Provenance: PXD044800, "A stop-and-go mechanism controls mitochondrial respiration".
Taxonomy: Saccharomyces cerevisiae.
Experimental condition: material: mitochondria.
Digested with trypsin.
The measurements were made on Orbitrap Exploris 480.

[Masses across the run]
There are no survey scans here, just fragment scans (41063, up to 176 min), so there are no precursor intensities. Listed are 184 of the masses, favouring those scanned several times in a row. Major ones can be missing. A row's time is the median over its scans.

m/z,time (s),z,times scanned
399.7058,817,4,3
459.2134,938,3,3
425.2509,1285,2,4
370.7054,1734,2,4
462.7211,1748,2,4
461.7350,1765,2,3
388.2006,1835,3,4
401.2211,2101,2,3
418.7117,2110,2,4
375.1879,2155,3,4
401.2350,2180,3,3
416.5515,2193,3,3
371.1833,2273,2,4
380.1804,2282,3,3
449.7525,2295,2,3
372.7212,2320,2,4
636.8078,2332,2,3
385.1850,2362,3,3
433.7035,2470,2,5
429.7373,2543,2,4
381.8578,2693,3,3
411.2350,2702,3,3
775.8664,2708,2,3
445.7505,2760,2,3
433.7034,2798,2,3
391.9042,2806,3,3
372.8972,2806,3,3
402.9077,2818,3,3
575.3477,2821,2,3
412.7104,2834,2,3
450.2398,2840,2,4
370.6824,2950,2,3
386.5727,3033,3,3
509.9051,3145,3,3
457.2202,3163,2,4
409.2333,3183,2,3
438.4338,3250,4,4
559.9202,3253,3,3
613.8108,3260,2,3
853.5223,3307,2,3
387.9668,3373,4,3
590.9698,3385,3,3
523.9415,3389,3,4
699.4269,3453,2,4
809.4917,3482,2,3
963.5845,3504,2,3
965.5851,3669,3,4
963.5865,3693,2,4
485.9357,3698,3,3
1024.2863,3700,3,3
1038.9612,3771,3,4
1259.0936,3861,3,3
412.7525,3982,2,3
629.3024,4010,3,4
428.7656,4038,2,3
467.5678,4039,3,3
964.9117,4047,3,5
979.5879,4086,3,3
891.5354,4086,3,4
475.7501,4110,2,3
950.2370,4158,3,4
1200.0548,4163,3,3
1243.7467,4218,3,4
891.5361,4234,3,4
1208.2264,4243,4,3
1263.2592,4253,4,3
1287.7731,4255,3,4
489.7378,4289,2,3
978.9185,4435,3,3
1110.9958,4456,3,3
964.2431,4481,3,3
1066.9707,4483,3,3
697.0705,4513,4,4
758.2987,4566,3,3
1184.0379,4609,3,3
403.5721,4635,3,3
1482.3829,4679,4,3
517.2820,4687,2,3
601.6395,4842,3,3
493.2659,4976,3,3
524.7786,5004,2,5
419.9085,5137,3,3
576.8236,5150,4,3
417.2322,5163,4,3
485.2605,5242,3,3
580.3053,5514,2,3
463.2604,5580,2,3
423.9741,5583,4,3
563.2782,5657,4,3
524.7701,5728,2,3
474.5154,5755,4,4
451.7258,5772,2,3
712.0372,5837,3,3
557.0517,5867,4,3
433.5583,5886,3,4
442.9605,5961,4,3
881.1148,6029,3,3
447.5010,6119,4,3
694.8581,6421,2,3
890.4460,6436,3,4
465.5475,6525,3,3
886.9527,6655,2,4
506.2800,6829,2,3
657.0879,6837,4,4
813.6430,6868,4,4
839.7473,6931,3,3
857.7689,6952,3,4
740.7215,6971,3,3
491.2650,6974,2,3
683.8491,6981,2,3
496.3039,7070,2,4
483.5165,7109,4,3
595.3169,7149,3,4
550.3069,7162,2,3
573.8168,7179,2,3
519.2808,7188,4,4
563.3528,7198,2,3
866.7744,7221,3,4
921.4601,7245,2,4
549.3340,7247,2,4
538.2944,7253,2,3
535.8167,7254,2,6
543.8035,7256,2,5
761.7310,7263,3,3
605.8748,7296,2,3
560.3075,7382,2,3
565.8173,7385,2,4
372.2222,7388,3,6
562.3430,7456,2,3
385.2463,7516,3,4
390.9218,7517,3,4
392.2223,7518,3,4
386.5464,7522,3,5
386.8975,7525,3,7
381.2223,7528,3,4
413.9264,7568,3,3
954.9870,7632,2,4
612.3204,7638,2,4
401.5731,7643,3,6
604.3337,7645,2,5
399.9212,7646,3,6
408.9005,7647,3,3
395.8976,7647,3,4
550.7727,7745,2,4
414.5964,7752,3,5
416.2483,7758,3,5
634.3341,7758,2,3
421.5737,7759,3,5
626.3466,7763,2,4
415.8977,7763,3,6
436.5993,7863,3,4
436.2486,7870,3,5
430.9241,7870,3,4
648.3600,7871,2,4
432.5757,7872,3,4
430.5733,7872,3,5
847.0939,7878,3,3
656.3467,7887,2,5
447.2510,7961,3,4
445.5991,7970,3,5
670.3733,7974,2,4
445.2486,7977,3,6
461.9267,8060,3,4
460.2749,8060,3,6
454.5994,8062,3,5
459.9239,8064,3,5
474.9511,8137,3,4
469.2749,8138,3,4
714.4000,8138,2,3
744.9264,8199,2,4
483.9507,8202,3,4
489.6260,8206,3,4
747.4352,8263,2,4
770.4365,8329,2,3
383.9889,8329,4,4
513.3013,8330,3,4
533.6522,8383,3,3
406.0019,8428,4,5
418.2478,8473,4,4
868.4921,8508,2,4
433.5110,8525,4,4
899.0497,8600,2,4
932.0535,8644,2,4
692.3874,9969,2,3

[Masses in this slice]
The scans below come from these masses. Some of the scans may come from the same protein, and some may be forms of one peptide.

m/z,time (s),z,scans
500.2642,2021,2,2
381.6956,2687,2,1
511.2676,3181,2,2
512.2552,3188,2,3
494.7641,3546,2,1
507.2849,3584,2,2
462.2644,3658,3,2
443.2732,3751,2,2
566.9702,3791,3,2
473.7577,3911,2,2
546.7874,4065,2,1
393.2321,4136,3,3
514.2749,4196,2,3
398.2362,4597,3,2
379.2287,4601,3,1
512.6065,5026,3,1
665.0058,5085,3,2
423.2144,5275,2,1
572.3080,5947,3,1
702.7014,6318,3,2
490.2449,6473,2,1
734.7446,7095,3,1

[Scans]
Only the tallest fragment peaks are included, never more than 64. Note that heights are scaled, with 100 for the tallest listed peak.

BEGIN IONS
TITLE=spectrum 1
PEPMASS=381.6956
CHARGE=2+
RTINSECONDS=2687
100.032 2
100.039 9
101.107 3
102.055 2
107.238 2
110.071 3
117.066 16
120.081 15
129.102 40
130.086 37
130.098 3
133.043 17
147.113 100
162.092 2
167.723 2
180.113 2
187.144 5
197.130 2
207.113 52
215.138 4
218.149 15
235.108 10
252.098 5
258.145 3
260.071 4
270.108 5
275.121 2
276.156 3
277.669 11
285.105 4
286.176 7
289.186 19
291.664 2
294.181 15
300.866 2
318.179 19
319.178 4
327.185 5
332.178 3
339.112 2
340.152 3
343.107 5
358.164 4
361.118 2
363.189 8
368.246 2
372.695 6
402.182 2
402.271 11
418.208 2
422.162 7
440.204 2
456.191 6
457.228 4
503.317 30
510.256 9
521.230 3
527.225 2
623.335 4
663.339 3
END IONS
Likeliest peptide: [Formyl]-AC[Carbamidomethyl]TLAAK
Estimated confidence: good, 90%
Other candidates: nothing close
Source protein: Dihydrolipoyllysine-residue succinyltransferase component of 2-oxoglutarate dehydrogenase complex, mitochondrial (KGD2, P19262)
Matched peaks: y1 147.113, y1-H2O 129.102, y1-NH3 130.086, y5 503.317, y3 289.186, imm. C(cam) 133.043, y2 218.149, y4 402.271, b1 100.039, int(TLA) 286.176, b4-H2O 456.191, b3-H2O 343.107, int(TL-CO) 187.144, int(TL) 215.138, b2 260.071, imm. K 101.107, y6²⁺ 332.178, b3 361.118, int(TL-H2O) 197.130, b5-H2O 527.225

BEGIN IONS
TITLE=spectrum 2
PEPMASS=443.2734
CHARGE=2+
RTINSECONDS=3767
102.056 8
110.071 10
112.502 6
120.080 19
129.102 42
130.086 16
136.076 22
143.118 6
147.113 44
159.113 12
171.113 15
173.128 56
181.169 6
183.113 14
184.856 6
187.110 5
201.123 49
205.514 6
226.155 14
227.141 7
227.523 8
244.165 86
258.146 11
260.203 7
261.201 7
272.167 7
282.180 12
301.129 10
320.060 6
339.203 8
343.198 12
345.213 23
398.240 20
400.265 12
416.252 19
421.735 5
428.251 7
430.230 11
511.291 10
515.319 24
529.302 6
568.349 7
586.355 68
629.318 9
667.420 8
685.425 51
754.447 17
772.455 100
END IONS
Likeliest peptide: ISVAVATPK
Estimated confidence: firm, 99%
Other candidates: nothing close
Source protein: Dihydrolipoyllysine-residue succinyltransferase component of 2-oxoglutarate dehydrogenase complex, mitochondrial (KGD2, P19262)
Matched peaks: y8 772.455, y2 244.165, y6 586.355, a2 173.128, y7 685.425, b2 201.123, y1 147.113, y1-H2O 129.102, y5 515.319, y3 345.213, y4-H2O 398.240, y4 416.252, y8-H2O 754.447, y1-NH3 130.086, int(VA) 171.113, y2-H2O 226.155, b2-H2O 183.113, int(AVAT) 343.198, b3-H2O 282.180, int(SVA) 258.146, y6-H2O 568.349, y2-NH3 227.141, int(VA-CO) 143.118

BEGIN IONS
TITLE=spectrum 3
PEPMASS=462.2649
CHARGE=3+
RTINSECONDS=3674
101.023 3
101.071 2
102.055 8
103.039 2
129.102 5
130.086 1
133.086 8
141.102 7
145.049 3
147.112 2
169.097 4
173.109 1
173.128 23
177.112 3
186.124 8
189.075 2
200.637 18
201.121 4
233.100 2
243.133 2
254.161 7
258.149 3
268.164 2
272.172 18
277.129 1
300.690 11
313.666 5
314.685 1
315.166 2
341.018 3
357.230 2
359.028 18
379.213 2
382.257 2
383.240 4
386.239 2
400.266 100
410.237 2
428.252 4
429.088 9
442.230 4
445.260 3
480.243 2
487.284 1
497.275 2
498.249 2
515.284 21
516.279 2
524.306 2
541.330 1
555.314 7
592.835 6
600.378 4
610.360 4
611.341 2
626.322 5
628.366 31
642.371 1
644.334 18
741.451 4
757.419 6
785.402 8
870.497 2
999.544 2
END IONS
Likeliest peptide: TVK[Carbamidomethyl]ELIEDPRK
Estimated confidence: good, 90%
Other candidates: nothing close
Source protein: Dihydrolipoyllysine-residue succinyltransferase component of 2-oxoglutarate dehydrogenase complex, mitochondrial (KGD2, P19262)
Matched peaks: y3 400.266, b5 628.366, a2 173.128, b4 515.284, y3²⁺ 200.637, y5 644.334, imm. E 102.055, int(PR) 254.161, y6 757.419, y9²⁺ 592.835, y1-H2O 129.102, y5-H2O²⁺ 313.666, y5-H2O 626.322, int(K[Carbamidomethyl]EL) 428.252, b6 741.451, y3-NH3 383.240, b5-H2O 610.360, b2 201.121, y6²⁺ 379.213, b5-NH3 611.341, y1 147.112, int(K[Carbamidomethyl]E) 315.166, b7 870.497, y8 999.544, y3-H2O 382.257, int(K[Carbamidomethyl]EL-H2O) 410.237, b4-H2O 497.275, b3 386.239, int(EL) 243.133, int(K[Carbamidomethyl]ELI) 541.330, y1-NH3 130.086, a4 487.284, b5²⁺ 314.685, y10²⁺ 642.371

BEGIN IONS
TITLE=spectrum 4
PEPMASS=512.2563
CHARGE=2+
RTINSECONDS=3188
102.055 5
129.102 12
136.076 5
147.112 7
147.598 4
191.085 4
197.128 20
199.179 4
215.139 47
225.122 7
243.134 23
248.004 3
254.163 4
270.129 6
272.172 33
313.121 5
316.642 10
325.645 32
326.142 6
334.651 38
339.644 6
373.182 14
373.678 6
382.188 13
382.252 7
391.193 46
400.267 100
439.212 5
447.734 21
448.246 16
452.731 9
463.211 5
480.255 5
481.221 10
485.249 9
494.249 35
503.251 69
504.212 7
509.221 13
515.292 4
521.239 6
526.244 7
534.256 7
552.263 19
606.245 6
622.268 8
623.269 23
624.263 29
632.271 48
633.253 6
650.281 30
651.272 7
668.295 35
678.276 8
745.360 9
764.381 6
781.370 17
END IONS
Compared with scan 3, this peptide measures about 361.27 Da lighter. Recurring here: that scan's y1 and y3. Shifted by that mass: that scan's b7 to 509.221 (b4 here).
Likeliest peptide: ELIEDPRK and an aluminium ion in place of three protons (+23.958 Da), position not fixed by the fragments
Estimated confidence: good, 90%
Other candidates: nothing close
Source protein: Dihydrolipoyllysine-residue succinyltransferase component of 2-oxoglutarate dehydrogenase complex, mitochondrial (KGD2, P19262)
Matched peaks: y3 400.267, precursor-H2O²⁺ 503.251, a2 215.139, y6²⁺ 391.193, y5²⁺ 334.651, y5 668.295, y5-H2O²⁺ 325.645, y5-H2O 650.281, b2 243.134, y7²⁺ 447.734, y6 781.370, b4 509.221, y6-H2O²⁺ 382.188, y1-H2O 129.102, a4 481.221, y5-NH3 651.272, y1 147.112, b2-H2O 225.122, y5-NH3²⁺ 326.142, a1 102.055, int(PR) 254.163, y4 515.292

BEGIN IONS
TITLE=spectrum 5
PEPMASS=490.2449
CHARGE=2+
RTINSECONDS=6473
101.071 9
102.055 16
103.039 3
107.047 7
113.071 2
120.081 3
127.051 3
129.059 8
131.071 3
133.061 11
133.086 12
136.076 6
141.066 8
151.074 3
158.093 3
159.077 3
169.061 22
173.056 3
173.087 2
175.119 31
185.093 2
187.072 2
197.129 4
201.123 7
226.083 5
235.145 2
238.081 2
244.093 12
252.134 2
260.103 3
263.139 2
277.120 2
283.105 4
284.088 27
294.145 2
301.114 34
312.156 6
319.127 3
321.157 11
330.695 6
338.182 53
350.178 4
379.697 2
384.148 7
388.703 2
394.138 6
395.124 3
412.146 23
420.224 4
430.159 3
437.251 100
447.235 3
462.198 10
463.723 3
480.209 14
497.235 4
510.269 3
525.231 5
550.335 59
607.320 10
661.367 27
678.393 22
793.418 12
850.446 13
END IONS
Likeliest peptide: EGDQIVYR
Estimated confidence: firm, 99%
Other candidates: nothing close
Source protein: Dihydrolipoyllysine-residue succinyltransferase component of 2-oxoglutarate dehydrogenase complex, mitochondrial (KGD2, P19262)
Matched peaks: y3 437.251, y4 550.335, y2 338.182, int(GDQ) 301.114, y1 175.119, y5-NH3 661.367, b3-H2O 284.088, b4-H2O 412.146, b2-H2O 169.061, y5 678.393, a1 102.055, y7 850.446, y6 793.418, int(DQ) 244.093, y2-NH3 321.157, imm. Q 101.071, imm. Y 136.076, b5-H2O 525.231, y3-NH3 420.224, y1-NH3 158.093, b4 430.159, int(GD) 173.056, a2 159.077, y6-NH3²⁺ 388.703, int(VY-CO) 235.145, b2 187.072, int(VY) 263.139

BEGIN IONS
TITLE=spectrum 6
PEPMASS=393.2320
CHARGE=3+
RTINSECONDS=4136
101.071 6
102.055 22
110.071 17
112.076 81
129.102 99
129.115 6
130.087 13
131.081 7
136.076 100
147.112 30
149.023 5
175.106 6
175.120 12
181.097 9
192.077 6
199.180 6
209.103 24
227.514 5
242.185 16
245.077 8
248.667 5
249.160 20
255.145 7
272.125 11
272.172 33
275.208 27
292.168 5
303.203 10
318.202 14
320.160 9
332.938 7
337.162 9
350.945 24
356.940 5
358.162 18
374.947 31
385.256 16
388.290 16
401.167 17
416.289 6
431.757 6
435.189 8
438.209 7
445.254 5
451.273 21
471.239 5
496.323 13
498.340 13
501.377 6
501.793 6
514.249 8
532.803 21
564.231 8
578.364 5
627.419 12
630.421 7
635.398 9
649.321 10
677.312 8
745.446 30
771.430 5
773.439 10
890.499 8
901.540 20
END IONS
Likeliest peptide: LYK[Formyl]DEIIKK
Estimated confidence: good, 85%
Other candidates: nothing close
Source protein: Dihydrolipoyllysine-residue succinyltransferase component of 2-oxoglutarate dehydrogenase complex, mitochondrial (KGD2, P19262)
Matched peaks: imm. Y 136.076, y1-H2O 129.102, y6 745.446, y1 147.112, y2 275.208, imm. E 102.055, y7²⁺ 451.273, y8²⁺ 532.803, a2 249.160, y7 901.540, int(DEI) 358.162, int(K[Formyl]DE) 401.167, y3 388.290, y1-NH3 130.087, a5 649.321, int(K[Formyl]DEI) 514.249, int(YK[Formyl]DE) 564.231, b5 677.312, int(YK[Formyl]D) 435.189, y5 630.421, y4 501.377

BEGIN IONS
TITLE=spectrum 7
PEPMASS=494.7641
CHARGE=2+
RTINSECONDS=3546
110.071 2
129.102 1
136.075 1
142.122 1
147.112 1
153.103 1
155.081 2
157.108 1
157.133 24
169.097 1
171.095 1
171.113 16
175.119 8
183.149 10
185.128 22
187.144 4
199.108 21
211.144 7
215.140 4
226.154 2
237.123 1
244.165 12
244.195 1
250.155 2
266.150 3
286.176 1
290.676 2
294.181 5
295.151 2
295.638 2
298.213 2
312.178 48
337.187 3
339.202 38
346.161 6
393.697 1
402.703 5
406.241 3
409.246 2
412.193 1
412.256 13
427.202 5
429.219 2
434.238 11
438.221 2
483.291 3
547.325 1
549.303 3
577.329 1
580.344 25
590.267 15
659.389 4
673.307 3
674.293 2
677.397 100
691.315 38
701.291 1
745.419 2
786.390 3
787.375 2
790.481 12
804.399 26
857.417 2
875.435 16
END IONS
Likeliest peptide: LALTYDHR
Estimated confidence: firm, 99%
Other candidates: nothing close
Source protein: Dihydrolipoyllysine-residue succinyltransferase component of 2-oxoglutarate dehydrogenase complex, mitochondrial (KGD2, P19262)
Matched peaks: y2 312.178, y5 691.315, y6 804.399, a2 157.133, b2 185.128, y7 875.435, y4 590.267, y1 175.119, y5²⁺ 346.161, y6²⁺ 402.703, y3 427.202, int(LT-CO) 187.144, int(LT) 215.140, y6-H2O 786.390, y5-H2O 673.307, y4²⁺ 295.638, y7-H2O²⁺ 429.219, y7²⁺ 438.221, y7-H2O 857.417, b3 298.213, y5-NH3 674.293, imm. H 110.071, y2-NH3 295.151, y6-NH3 787.375, imm. Y 136.075, int(ALT) 286.176, y6-H2O²⁺ 393.697, y1-H2O 157.108

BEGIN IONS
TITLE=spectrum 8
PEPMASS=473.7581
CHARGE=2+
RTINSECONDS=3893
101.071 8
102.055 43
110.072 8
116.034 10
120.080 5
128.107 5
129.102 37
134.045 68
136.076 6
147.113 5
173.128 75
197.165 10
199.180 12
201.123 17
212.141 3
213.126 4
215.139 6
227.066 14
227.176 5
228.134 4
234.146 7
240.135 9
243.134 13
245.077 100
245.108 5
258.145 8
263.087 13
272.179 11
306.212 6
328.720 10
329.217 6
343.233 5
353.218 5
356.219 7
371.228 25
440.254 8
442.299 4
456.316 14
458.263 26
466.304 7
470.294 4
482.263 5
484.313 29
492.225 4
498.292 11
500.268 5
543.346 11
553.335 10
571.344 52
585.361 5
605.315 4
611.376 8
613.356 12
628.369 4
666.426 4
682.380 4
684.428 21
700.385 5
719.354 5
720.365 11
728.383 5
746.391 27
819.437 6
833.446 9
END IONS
Likeliest peptide: TVKELIED
Estimated confidence: firm, 99%
Other candidates: nothing close
Source protein: Dihydrolipoyllysine-residue succinyltransferase component of 2-oxoglutarate dehydrogenase complex, mitochondrial (KGD2, P19262)
Matched peaks: y2-H2O 245.077, a2 173.128, y1 134.045, b5 571.344, imm. E 102.055, int(KELI) 484.313, y6 746.391, b4 458.263, int(KEL) 371.228, b6 684.428, b2 201.123, int(EL) 243.134, y2 263.087, int(LI-CO) 199.180, a5 543.346, b5-H2O 553.335, y1-H2O 116.034, int(KE-H2O) 240.135, b4-H2O 440.254, int(KE) 258.145, int(ELI) 356.219, int(EL-CO) 215.139, b3 329.217, int(KEL-H2O) 353.218, y6-H2O 728.383, int(LI) 227.176, int(VKEL) 470.294

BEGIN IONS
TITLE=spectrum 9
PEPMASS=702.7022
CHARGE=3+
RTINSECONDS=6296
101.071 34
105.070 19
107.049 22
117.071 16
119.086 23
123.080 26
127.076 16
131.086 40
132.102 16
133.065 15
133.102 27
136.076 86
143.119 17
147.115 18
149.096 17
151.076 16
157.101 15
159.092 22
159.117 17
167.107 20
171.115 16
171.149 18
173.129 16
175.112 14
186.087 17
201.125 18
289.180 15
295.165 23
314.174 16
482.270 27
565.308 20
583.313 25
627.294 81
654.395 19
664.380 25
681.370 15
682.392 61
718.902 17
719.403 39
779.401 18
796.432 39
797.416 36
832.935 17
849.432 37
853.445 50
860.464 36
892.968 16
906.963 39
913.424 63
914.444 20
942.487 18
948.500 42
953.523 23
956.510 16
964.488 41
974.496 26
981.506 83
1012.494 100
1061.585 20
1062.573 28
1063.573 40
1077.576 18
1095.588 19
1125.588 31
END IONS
Likeliest peptide: ERPVTVNGQIVSRPMM[Oxidation]YL
Estimated confidence: fair, 65%
Other candidates: ERPVTVNGQIVSRPM[Oxidation]MYL - speculative, 30%
The fragments leave the site open.
Source protein: Dihydrolipoyllysine-residue succinyltransferase component of 2-oxoglutarate dehydrogenase complex, mitochondrial (KGD2, P19262)
Matched peaks for the first candidate: y8 1012.494, imm. Y 136.076, b9 981.506, y7 913.424, b6 682.392, b8 853.445, y8-CH4SO 948.500, b9-NH3 964.488, b7 796.432, y7-CH4SO 849.432, imm. Q 101.071, y9 1125.588, b4 482.270, b6-H2O 664.380, b5 583.313, y2 295.165, y9-CH4SO 1061.585, b5-H2O 565.308, a6 654.395, int(VT) 201.125, b7-NH3 779.401, b10-NH3 1077.576, int(GQ) 186.087, b15²⁺ 832.935, b13²⁺ 718.902, y1 132.102, int(VT-CO) 173.129, precursor-CH4SO³⁺ 681.370

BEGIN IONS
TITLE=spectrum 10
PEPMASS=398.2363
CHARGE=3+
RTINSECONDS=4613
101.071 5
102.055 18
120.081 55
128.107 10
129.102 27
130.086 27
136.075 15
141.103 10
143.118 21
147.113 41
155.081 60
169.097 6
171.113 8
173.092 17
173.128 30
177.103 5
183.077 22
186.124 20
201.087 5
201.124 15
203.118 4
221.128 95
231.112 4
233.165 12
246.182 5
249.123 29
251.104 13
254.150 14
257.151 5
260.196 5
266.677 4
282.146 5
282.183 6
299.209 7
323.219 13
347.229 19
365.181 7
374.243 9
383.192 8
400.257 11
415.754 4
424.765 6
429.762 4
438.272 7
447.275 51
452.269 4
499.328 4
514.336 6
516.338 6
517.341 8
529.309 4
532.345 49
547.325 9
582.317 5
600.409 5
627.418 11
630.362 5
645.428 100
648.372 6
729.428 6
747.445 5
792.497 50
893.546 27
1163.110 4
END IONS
Likeliest peptide: EAVTFLK[Carbamidomethyl]TVK
Estimated confidence: good, 90%
Other candidates: nothing close
Source protein: Dihydrolipoyllysine-residue succinyltransferase component of 2-oxoglutarate dehydrogenase complex, mitochondrial (KGD2, P19262)
Matched peaks: y5 645.428, int(TF-CO) 221.128, imm. F 120.081, y7²⁺ 447.275, y6 792.497, y4 532.345, y1 147.113, int(VT-CO) 173.128, int(TF) 249.123, y1-NH3 130.086, y7 893.546, y1-H2O 129.102, b2-H2O 183.077, int(AV-CO) 143.118, y3 347.229, a1 102.055, a2 173.092, int(VT) 201.124, y5²⁺ 323.219, y5-H2O 627.418, int(LK[Carbamidomethyl]T) 400.257, int(TFLK[Carbamidomethyl]) 547.325, int(AV) 171.113, b4-H2O 383.192, y7-H2O²⁺ 438.272, int(LK[Carbamidomethyl]) 299.209, y4-H2O 514.336, b2 201.087, b3-H2O 282.146, y2 246.182, int(TF-H2O) 231.112, y4²⁺ 266.677, int(LK[Carbamidomethyl]TV) 499.328

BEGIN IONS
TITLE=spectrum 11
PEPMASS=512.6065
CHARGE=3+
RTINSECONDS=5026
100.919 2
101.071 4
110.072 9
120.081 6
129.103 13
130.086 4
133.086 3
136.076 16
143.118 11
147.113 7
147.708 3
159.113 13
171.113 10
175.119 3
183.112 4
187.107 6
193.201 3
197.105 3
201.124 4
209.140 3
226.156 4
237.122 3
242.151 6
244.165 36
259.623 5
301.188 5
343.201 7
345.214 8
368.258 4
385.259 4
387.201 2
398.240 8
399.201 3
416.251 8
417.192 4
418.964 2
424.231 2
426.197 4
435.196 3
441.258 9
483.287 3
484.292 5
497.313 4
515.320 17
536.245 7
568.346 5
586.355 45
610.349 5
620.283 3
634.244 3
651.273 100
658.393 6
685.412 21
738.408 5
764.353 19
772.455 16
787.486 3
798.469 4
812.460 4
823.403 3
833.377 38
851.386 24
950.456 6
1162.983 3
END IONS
Against scan 2, the neutral mass is about 650.27 Da heavier. Recurring here: scan 2's y1, y2, y3, y4, y5, y6, y7 and y8. Shifted by that mass: that scan's b2 to 851.386 (b7 here).
Likeliest peptide: RDYTDISVAVATPK
Estimated confidence: firm, 99%
Other candidates: nothing close
Source protein: Dihydrolipoyllysine-residue succinyltransferase component of 2-oxoglutarate dehydrogenase complex, mitochondrial (KGD2, P19262)
Matched peaks: b5 651.273, y6 586.355, b7-H2O 833.377, y2 244.165, b7 851.386, y7 685.412, b6 764.353, y5 515.320, imm. Y 136.076, y8 772.455, y1-H2O 129.103, int(SV-CO) 159.113, int(VA-CO) 143.118, int(VA) 171.113, y3 345.214, y4-H2O 398.240, y4 416.251, y1 147.113, b4 536.245, b8 950.456, int(SV) 187.107, int(AVA) 242.151, y6-H2O 568.346, b4-H2O²⁺ 259.623, b7²⁺ 426.197, b3-H2O 417.192, int(IS) 201.124, y1-NH3 130.086, y5-H2O 497.313, int(IS-H2O) 183.112, y2-H2O 226.156, b3 435.196, b5-NH3 634.244

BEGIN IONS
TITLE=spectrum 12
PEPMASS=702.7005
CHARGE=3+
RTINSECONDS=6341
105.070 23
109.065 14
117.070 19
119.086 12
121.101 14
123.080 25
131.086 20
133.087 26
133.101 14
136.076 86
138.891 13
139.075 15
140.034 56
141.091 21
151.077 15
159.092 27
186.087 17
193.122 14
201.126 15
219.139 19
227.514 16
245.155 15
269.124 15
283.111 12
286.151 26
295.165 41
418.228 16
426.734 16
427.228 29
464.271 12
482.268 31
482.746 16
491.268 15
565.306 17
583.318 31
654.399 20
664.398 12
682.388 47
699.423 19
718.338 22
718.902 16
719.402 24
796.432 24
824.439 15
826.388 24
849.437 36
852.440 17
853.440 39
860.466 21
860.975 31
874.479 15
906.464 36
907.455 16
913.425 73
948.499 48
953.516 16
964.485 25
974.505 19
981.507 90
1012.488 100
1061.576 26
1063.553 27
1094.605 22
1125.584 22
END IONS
Likeliest peptide: ERPVTVNGQIVSRPMM[Oxidation]YL
Estimated confidence: tentative, 50%
Other candidates: ERPVTVNGQIVSRPM[Oxidation]MYL - tentative, 45%
The fragments leave the site open.
Source protein: Dihydrolipoyllysine-residue succinyltransferase component of 2-oxoglutarate dehydrogenase complex, mitochondrial (KGD2, P19262)
Matched peaks for the first candidate: y8 1012.488, b9 981.507, imm. Y 136.076, y7 913.425, y8-CH4SO 948.499, b6 682.388, y2 295.165, b8 853.440, b16²⁺ 906.464, b4 482.268, b5 583.318, b8²⁺ 427.228, y9-CH4SO 1061.576, b2 286.151, b9-NH3 964.485, y6 826.388, b7 796.432, b13²⁺+i 719.402, b10 1094.605, y9 1125.584, int(GQ) 186.087, b5-H2O 565.306, a9 953.516, b13²⁺ 718.902, b9-NH3²⁺ 482.746, b8-H2O²⁺ 418.228, b2-NH3 269.124, b15-NH3²⁺ 824.439, b9²⁺ 491.268

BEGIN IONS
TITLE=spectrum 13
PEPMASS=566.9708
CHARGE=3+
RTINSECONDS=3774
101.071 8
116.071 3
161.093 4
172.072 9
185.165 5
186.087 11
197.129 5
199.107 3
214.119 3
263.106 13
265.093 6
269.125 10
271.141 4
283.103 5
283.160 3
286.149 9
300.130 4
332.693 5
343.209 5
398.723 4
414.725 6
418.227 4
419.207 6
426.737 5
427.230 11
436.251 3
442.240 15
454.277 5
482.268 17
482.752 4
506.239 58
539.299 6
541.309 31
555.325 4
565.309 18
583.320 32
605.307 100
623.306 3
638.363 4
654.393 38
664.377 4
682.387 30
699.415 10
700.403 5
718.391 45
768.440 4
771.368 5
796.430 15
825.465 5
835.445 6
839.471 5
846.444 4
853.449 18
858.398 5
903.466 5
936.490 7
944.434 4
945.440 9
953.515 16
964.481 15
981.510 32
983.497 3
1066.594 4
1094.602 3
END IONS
Likeliest peptide: ERPVTVNGQIVSRPM[Oxidation]
Estimated confidence: firm, 98%
Other candidates: nothing close
Source protein: Dihydrolipoyllysine-residue succinyltransferase component of 2-oxoglutarate dehydrogenase complex, mitochondrial (KGD2, P19262)
Matched peaks: y5 605.307, y4 506.239, y6 718.391, a6 654.393, b5 583.320, b9 981.510, y5-CH4SO 541.309, b6 682.387, b8 853.449, b5-H2O 565.309, b4 482.268, a9 953.515, y4-CH4SO 442.240, b7 796.430, b9-NH3 964.481, y2 263.106, int(GQ) 186.087, b8²⁺ 427.230, b2-NH3 269.125, b2 286.149, int(NG) 172.072, imm. Q 101.071, b8-H2O 835.445, y3 419.207, y7-H2O²⁺ 414.725, y8 903.466, int(PV) 197.129, y8-CH4SO 839.471, a4 454.277, int(VSR) 343.209, b6-H2O²⁺ 332.693, int(NGQ) 300.130, a5 555.325, a10 1066.594, b8-H2O²⁺ 418.227, b6-H2O 664.377, int(VNG) 271.141, b7²⁺ 398.723, y7 846.444, a7 768.440, y2-CH4SO 199.107, b10 1094.602, b5-H2O²⁺ 283.160, int(VN) 214.119

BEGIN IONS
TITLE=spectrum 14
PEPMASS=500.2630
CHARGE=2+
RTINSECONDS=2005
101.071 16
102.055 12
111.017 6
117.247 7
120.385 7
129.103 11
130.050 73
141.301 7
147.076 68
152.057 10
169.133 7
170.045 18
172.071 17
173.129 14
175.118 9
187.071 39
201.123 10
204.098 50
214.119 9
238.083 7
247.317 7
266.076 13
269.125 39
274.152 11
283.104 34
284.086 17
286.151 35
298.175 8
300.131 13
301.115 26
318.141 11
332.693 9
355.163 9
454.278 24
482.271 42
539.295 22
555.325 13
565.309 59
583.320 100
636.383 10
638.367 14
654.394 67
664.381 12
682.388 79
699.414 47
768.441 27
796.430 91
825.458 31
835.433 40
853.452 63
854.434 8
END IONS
Compared with scan 13, this peptide measures about 699.38 Da lighter. The peaks in common include scan 13's b2, b4, b5, b6, b7 and b8.
Likeliest peptide: ERPVTVNGQ
Estimated confidence: firm, 99%
Other candidates: nothing close
Source protein: Dihydrolipoyllysine-residue succinyltransferase component of 2-oxoglutarate dehydrogenase complex, mitochondrial (KGD2, P19262)
Matched peaks: b5 583.320, b7 796.430, b6 682.388, y1-NH3 130.050, y1 147.076, a6 654.394, b8 853.452, b5-H2O 565.309, y2 204.098, b4 482.271, b2-NH3 269.125, y2-NH3 187.071, b2 286.151, a8 825.458, a7 768.441, y3-NH3 301.115, a4 454.278, int(NG) 172.071, imm. Q 101.071, int(VT-CO) 173.129, a5 555.325, y3-H2O 300.131, a1 102.055, b6-H2O 664.381, y3 318.141, int(VT) 201.123, int(VN) 214.119, b6-H2O²⁺ 332.693, int(PVT) 298.175

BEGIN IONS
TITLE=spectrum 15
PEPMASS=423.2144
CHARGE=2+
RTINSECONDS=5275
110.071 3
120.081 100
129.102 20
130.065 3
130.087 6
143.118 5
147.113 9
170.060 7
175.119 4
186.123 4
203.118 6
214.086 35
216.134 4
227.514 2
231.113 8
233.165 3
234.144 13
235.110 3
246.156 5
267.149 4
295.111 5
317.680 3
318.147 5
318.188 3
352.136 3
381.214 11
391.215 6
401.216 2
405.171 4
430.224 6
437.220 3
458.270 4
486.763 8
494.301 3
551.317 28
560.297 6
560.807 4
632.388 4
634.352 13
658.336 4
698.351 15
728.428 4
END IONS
Likeliest peptide: FM[Oxidation]GLFSK
Estimated confidence: firm, 99%
Other candidates: nothing close
Source protein: Dihydrolipoyllysine-residue succinyltransferase component of 2-oxoglutarate dehydrogenase complex, mitochondrial (KGD2, P19262)
Matched peaks: imm. F 120.081, y5 551.317, y1-H2O 129.102, y6 698.351, y2 234.144, y6-CH4SO 634.352, y3 381.214, y1 147.113, b2-CH4SO 231.113, precursor-CH4SO²⁺ 391.215, y1-NH3 130.087, int(M[Oxidation]GL) 318.147, b2 295.111, y2-H2O 216.134, b3 352.136, int(FS) 235.110, y4 494.301, b4-CH4SO 401.216

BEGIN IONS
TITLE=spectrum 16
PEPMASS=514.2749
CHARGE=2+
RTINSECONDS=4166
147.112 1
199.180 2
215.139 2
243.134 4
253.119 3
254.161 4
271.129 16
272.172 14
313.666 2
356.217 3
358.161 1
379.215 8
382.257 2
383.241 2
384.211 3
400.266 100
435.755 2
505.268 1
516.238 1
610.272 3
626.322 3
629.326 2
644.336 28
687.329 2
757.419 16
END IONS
Relative to scan 3, this peptide measures about 357.24 Da lighter. Shared peaks include scan 3's y1, y3, y5, y6 and y6²⁺. Shifted by that mass: scan 3's b5 to 271.129 (b2 here), b6 to 384.211 (b3 here).
Likeliest peptide: [Formyl]-ELIEDPRK
Estimated confidence: good, 85%
Other candidates: nothing close
Source protein: Dihydrolipoyllysine-residue succinyltransferase component of 2-oxoglutarate dehydrogenase complex, mitochondrial (KGD2, P19262)
Matched peaks: y3 400.266, y5 644.336, b2 271.129, y6 757.419, y6²⁺ 379.215, a2 243.134, int(PR) 254.161, b2-H2O 253.119, b3 384.211, a3 356.217, y5-H2O 626.322, b5-H2O 610.272, y3-NH3 383.241, y7²⁺ 435.755, y5-H2O²⁺ 313.666, y3-H2O 382.257, int(IED) 358.161, precursor-H2O²⁺ 505.268, y1 147.112

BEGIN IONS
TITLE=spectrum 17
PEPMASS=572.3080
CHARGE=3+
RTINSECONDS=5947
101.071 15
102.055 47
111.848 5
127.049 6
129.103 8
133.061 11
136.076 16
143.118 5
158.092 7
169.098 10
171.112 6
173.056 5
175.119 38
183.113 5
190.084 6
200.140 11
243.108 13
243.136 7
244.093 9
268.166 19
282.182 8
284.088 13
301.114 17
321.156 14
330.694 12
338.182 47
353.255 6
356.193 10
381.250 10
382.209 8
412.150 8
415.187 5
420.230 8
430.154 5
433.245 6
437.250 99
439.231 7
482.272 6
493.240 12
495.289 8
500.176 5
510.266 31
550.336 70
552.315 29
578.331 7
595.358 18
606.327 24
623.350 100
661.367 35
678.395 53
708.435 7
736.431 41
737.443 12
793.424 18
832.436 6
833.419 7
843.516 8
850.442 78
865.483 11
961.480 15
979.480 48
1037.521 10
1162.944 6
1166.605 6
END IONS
Against scan 5, this peptide measures about 735.43 Da heavier. Recurring here: scan 5's y1, y2, y3, y4, y5, y6 and y7.
Likeliest peptide: IPAVNGAIEGDQIVYR
Estimated confidence: firm, 99%
Other candidates: nothing close
Source protein: Dihydrolipoyllysine-residue succinyltransferase component of 2-oxoglutarate dehydrogenase complex, mitochondrial (KGD2, P19262)
Matched peaks: b7 623.350, y3 437.250, y7 850.442, y4 550.336, y5 678.395, y8 979.480, imm. E 102.055, y2 338.182, b8 736.431, y1 175.119, y5-NH3 661.367, int(PAVNGA) 510.266, b6 552.315, b7-NH3 606.327, int(PAV) 268.166, y6 793.424, a7 595.358, int(GDQ) 301.114, imm. Y 136.076, imm. Q 101.071, y8-H2O 961.480, y2-NH3 321.156, int(NGA) 243.108, b9 865.483, b4 381.250, int(PA) 169.098, b11 1037.521, int(NGAI) 356.193, int(DQ) 244.093, b3 282.182, int(PAVN) 382.209, y3-NH3 420.230, b5 495.289, int(IE) 243.136, y7-NH3 833.419, int(PAVNG) 439.231, y1-NH3 158.092, a4 353.255, y7-H2O 832.436, int(AV) 171.112, int(AV-CO) 143.118, int(EGDQ) 430.154, int(GD) 173.056

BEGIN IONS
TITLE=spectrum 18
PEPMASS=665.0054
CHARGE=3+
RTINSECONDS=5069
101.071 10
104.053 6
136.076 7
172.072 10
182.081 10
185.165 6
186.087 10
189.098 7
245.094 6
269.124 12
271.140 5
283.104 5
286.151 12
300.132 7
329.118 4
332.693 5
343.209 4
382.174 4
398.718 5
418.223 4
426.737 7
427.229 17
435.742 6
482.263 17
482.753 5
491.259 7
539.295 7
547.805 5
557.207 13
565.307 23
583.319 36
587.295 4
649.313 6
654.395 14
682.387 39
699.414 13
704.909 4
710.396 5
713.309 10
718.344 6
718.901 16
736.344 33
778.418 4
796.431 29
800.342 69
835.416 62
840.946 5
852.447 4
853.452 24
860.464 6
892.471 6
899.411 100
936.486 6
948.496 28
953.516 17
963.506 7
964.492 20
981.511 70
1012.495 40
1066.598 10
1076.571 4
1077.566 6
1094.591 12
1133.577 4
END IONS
Against scan 13, this peptide measures about 294.10 Da heavier. The peaks in common include that scan's b5, b6, b7, b7²⁺, b8, b8²⁺, b9 and b10. Moved by the same mass: that scan's y2 to 557.207 (y4 here), y3 to 713.309 (y5 here), y4 to 800.342 (y6 here), y5 to 899.411 (y7 here), y6 to 1012.495 (y8 here).
Likeliest peptide: ERPVTVNGQIVSRPM[Oxidation]MY
Estimated confidence: fair, 80%
Other candidates: ERPVTVNGQIVSRPMM[Oxidation]Y - speculative, 20%
The fragments leave the site open.
Source protein: Dihydrolipoyllysine-residue succinyltransferase component of 2-oxoglutarate dehydrogenase complex, mitochondrial (KGD2, P19262)
Matched peaks for the first candidate: y7 899.411, b9 981.511, y6 800.342, y7-CH4SO 835.416, y8 1012.495, b6 682.387, b5 583.319, y6-CH4SO 736.344, b7 796.431, y8-CH4SO 948.496, b8 853.452, b5-H2O 565.307, b9-NH3 964.492, b8²⁺ 427.229, a9 953.516, b13²⁺ 718.901, a6 654.395, y4 557.207, b2-NH3 269.124, b2 286.151, b10 1094.591, a10 1066.598, imm. Q 101.071, y1 182.081, int(GQ) 186.087, y5 713.309, int(NG) 172.072, int(NGQ) 300.132, b9-H2O 963.506, imm. Y 136.076, b9²⁺ 491.259, imm. M 104.053, b10-NH3 1077.566, int(PM[Oxidation]) 245.094, y5-CH4SO 649.313, b6-H2O²⁺ 332.693, b15²⁺ 840.946, int(VNG) 271.140, b10²⁺ 547.805, b7²⁺ 398.718, b7-H2O 778.418, y10-CH4SO 1133.577, b8-H2O²⁺ 418.223, int(VSR) 343.209

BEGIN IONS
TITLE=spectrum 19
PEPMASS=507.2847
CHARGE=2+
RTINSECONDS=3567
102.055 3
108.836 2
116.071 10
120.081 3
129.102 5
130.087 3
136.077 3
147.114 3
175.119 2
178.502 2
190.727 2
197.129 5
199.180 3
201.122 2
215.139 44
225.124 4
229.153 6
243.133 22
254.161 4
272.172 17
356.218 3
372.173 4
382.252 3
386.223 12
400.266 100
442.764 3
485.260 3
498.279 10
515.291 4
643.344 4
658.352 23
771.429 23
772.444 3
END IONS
Compared with scan 4, the neutral mass is about 9.94 Da lighter. Recurring here: that scan's b2, y1, y3 and y4. Moved by the same mass, divided by the ion's charge: scan 4's y5 to 658.352, y6 to 771.429, y6²⁺ to 386.223, y7²⁺ to 442.764.
Likeliest peptide: ELIE[Methyl]DPRK
Estimated confidence: fair, 75%
Other candidates: ELIED[Methyl]PRK - speculative, 15%
The fragments leave the site open.
Source protein: Dihydrolipoyllysine-residue succinyltransferase component of 2-oxoglutarate dehydrogenase complex, mitochondrial (KGD2, P19262)
Matched peaks for the first candidate: y3 400.266, a2 215.139, y6 771.429, y5 658.352, b2 243.133, y6²⁺ 386.223, precursor-H2O²⁺ 498.279, y1-H2O 129.102, b2-H2O 225.124, int(IE[Methyl]D) 372.173, int(PR) 254.161, y4 515.291, int(LIE[Methyl]D) 485.260, y1 147.114, b3 356.218, a1 102.055, y1-NH3 130.087, y7²⁺ 442.764

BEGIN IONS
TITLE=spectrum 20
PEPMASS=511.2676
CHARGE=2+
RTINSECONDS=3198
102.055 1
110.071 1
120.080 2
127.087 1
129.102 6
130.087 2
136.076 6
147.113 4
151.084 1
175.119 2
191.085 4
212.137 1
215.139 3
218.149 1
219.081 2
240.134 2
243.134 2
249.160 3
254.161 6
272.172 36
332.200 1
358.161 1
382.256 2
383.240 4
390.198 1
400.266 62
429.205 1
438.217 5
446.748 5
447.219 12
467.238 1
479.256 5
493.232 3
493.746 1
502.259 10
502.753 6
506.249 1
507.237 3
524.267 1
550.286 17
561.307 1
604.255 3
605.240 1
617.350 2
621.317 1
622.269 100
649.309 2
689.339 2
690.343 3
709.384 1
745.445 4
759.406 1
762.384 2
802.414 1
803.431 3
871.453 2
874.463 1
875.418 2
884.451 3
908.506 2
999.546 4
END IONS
Relative to scan 4, this peptide measures about 1.98 Da lighter. Shared peaks include that scan's b2, y1 and y3. Shifted by that mass, divided by the ion's charge: scan 4's b4 to 507.237, y6²⁺ to 390.198, y7²⁺ to 446.748.
Likeliest peptide: ELIEDPRK, carrying a sodium ion in place of a proton (+21.982 Da) at an undetermined site
Estimated confidence: good, 90%
Other candidates: nothing close
Source protein: Dihydrolipoyllysine-residue succinyltransferase component of 2-oxoglutarate dehydrogenase complex, mitochondrial (KGD2, P19262)
Matched peaks: b5 622.269, y3 400.266, precursor-H2O²⁺ 502.259, y1-H2O 129.102, precursor-NH3²⁺ 502.753, int(PR) 254.161, b7²⁺ 438.217, y7²⁺ 446.748, y1 147.113, y3-NH3 383.240, b4 507.237, b5-H2O 604.255, a2 215.139, y3-H2O 382.256, y6-NH3 762.384, y1-NH3 130.087, b7 875.418, b2 243.134, b7-H2O²⁺ 429.205, a1 102.055, y6²⁺ 390.198, y7-H2O 874.463

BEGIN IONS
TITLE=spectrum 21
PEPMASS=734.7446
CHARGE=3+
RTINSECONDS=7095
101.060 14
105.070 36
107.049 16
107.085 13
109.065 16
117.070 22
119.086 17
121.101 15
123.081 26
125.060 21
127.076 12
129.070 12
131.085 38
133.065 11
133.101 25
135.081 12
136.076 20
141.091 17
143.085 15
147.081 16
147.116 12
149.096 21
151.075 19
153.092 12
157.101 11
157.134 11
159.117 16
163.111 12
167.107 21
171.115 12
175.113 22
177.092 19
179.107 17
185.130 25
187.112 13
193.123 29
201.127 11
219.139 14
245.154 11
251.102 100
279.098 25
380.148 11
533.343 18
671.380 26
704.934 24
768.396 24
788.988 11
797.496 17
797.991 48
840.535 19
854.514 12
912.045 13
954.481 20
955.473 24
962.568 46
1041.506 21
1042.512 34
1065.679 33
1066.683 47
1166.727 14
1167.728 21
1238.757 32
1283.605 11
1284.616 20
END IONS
Likeliest peptide: DYTDISVAVATPKGLVTPVVR selected as M+1
Estimated confidence: fair, 65%
Other candidates: nothing close
Source protein: Dihydrolipoyllysine-residue succinyltransferase component of 2-oxoglutarate dehydrogenase complex, mitochondrial (KGD2, P19262), if the peptide is right
Matched peaks: a2 251.102, y16²⁺+i 797.991, y10+i 1066.683, y10 1065.679, b2 279.098, y11+i 1167.728, imm. Y 136.076, y8 840.535, y10²⁺ 533.343, y16²⁺ 797.496, y11 1166.727, y16-NH3²⁺ 788.988, b3 380.148

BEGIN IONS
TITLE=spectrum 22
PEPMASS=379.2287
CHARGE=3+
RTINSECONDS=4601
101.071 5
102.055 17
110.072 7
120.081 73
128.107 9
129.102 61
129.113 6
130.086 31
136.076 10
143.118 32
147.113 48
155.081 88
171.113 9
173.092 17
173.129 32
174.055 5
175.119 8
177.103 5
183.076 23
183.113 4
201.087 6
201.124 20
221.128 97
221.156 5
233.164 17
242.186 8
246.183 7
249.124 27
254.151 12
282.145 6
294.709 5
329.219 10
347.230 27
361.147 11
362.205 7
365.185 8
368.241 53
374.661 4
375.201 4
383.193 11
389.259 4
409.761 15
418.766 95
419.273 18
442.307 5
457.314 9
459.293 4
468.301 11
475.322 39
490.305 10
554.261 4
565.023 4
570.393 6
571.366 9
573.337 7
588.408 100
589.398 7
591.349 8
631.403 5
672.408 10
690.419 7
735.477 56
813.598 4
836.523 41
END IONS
Relative to scan 10, this peptide measures about 57.02 Da lighter. Shared peaks include that scan's b2, y1, y2 and y3. Moved by the same mass, divided by the ion's charge: scan 10's y4 to 475.322, y5 to 588.408, y5²⁺ to 294.709, y6 to 735.477, y7 to 836.523.
Likeliest peptide: EAVTFLKTVK
Estimated confidence: firm, 99%
Other candidates: nothing close
Source protein: Dihydrolipoyllysine-residue succinyltransferase component of 2-oxoglutarate dehydrogenase complex, mitochondrial (KGD2, P19262)
Matched peaks: y5 588.408, int(TF-CO) 221.128, y7²⁺ 418.766, imm. F 120.081, y1-H2O 129.102, y6 735.477, y6²⁺ 368.241, y1 147.113, y7 836.523, y4 475.322, int(AV-CO) 143.118, int(VT-CO) 173.129, y1-NH3 130.086, int(TF) 249.124, y3 347.230, b2-H2O 183.076, int(VT) 201.124, a2 173.092, a1 102.055, y7-H2O²⁺ 409.761, b4-H2O 383.193, y8²⁺ 468.301, y3-H2O 329.219, int(TFLK) 490.305, y4-H2O 457.314, int(AV) 171.113, int(LK) 242.186, y2 246.183, int(TFL) 362.205, b2 201.087, y5-H2O 570.393, b3-H2O 282.145, y5²⁺ 294.709, y8-H2O²⁺ 459.293, int(VT-H2O) 183.113

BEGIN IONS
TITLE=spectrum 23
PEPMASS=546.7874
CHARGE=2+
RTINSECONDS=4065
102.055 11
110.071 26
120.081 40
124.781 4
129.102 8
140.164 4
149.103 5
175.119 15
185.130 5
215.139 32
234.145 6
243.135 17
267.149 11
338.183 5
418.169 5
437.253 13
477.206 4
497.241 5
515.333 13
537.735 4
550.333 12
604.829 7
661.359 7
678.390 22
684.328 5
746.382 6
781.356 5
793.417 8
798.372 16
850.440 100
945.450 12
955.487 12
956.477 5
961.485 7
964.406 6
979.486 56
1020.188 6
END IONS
Relative to scan 5, this peptide measures about 113.09 Da heavier. Shared peaks include that scan's y1, y2, y3, y4, y5, y6 and y7.
Likeliest peptide: IEGDQIVYR
Estimated confidence: firm, 99%
Other candidates: nothing close
Source protein: Dihydrolipoyllysine-residue succinyltransferase component of 2-oxoglutarate dehydrogenase complex, mitochondrial (KGD2, P19262)
Matched peaks: y7 850.440, y8 979.486, a2 215.139, y5 678.390, b2 243.135, y1 175.119, y3 437.253, y4 550.333, imm. E 102.055, y6 793.417, y8-H2O 961.485, y5-NH3 661.359, y2 338.183

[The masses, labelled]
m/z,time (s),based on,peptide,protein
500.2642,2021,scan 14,ERPVTVNGQ,KGD2
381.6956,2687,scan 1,[Formyl]-AC[Carbamidomethyl]TLAAK,KGD2
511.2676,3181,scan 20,"ELIEDPRK, carrying a sodium ion in place of a proton (+21.982 Da) at an undetermined site",KGD2
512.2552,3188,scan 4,"ELIEDPRK and an aluminium ion in place of three protons (+23.958 Da), position not fixed by the fragments",KGD2
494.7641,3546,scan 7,LALTYDHR,KGD2
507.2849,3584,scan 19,ELIE[Methyl]DPRK (site uncertain),KGD2
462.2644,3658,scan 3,TVK[Carbamidomethyl]ELIEDPRK,KGD2
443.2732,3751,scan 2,ISVAVATPK,KGD2
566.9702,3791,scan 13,ERPVTVNGQIVSRPM[Oxidation],KGD2
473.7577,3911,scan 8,TVKELIED,KGD2
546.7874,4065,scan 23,IEGDQIVYR,KGD2
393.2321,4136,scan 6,LYK[Formyl]DEIIKK,KGD2
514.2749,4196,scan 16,[Formyl]-ELIEDPRK,KGD2
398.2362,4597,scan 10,EAVTFLK[Carbamidomethyl]TVK,KGD2
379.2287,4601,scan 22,EAVTFLKTVK,KGD2
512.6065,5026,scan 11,RDYTDISVAVATPK,KGD2
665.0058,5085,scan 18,ERPVTVNGQIVSRPM[Oxidation]MY (site uncertain),KGD2
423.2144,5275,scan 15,FM[Oxidation]GLFSK,KGD2
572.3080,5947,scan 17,IPAVNGAIEGDQIVYR,KGD2
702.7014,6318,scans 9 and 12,ERPVTVNGQIVSRPMM[Oxidation]YL (site uncertain),KGD2
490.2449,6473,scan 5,EGDQIVYR,KGD2
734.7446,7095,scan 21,DYTDISVAVATPKGLVTPVVR selected as M+1 (uncertain),"KGD2, if the peptide is right"

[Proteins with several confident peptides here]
- Scans 1, 2, 3, 4, 5, 6, 7, 8, 9, 10, 11, 12, 13, 14, 15, 16, 17, 18, 19, 20, 22 and 23: 17 peptides of Dihydrolipoyllysine-residue succinyltransferase component of 2-oxoglutarate dehydrogenase complex, mitochondrial (KGD2, P19262). These scans cover residues 278-286, 293-306, 308-336, 412-436 and 442-459 of its 463 residues. Scan 21 may belong here too.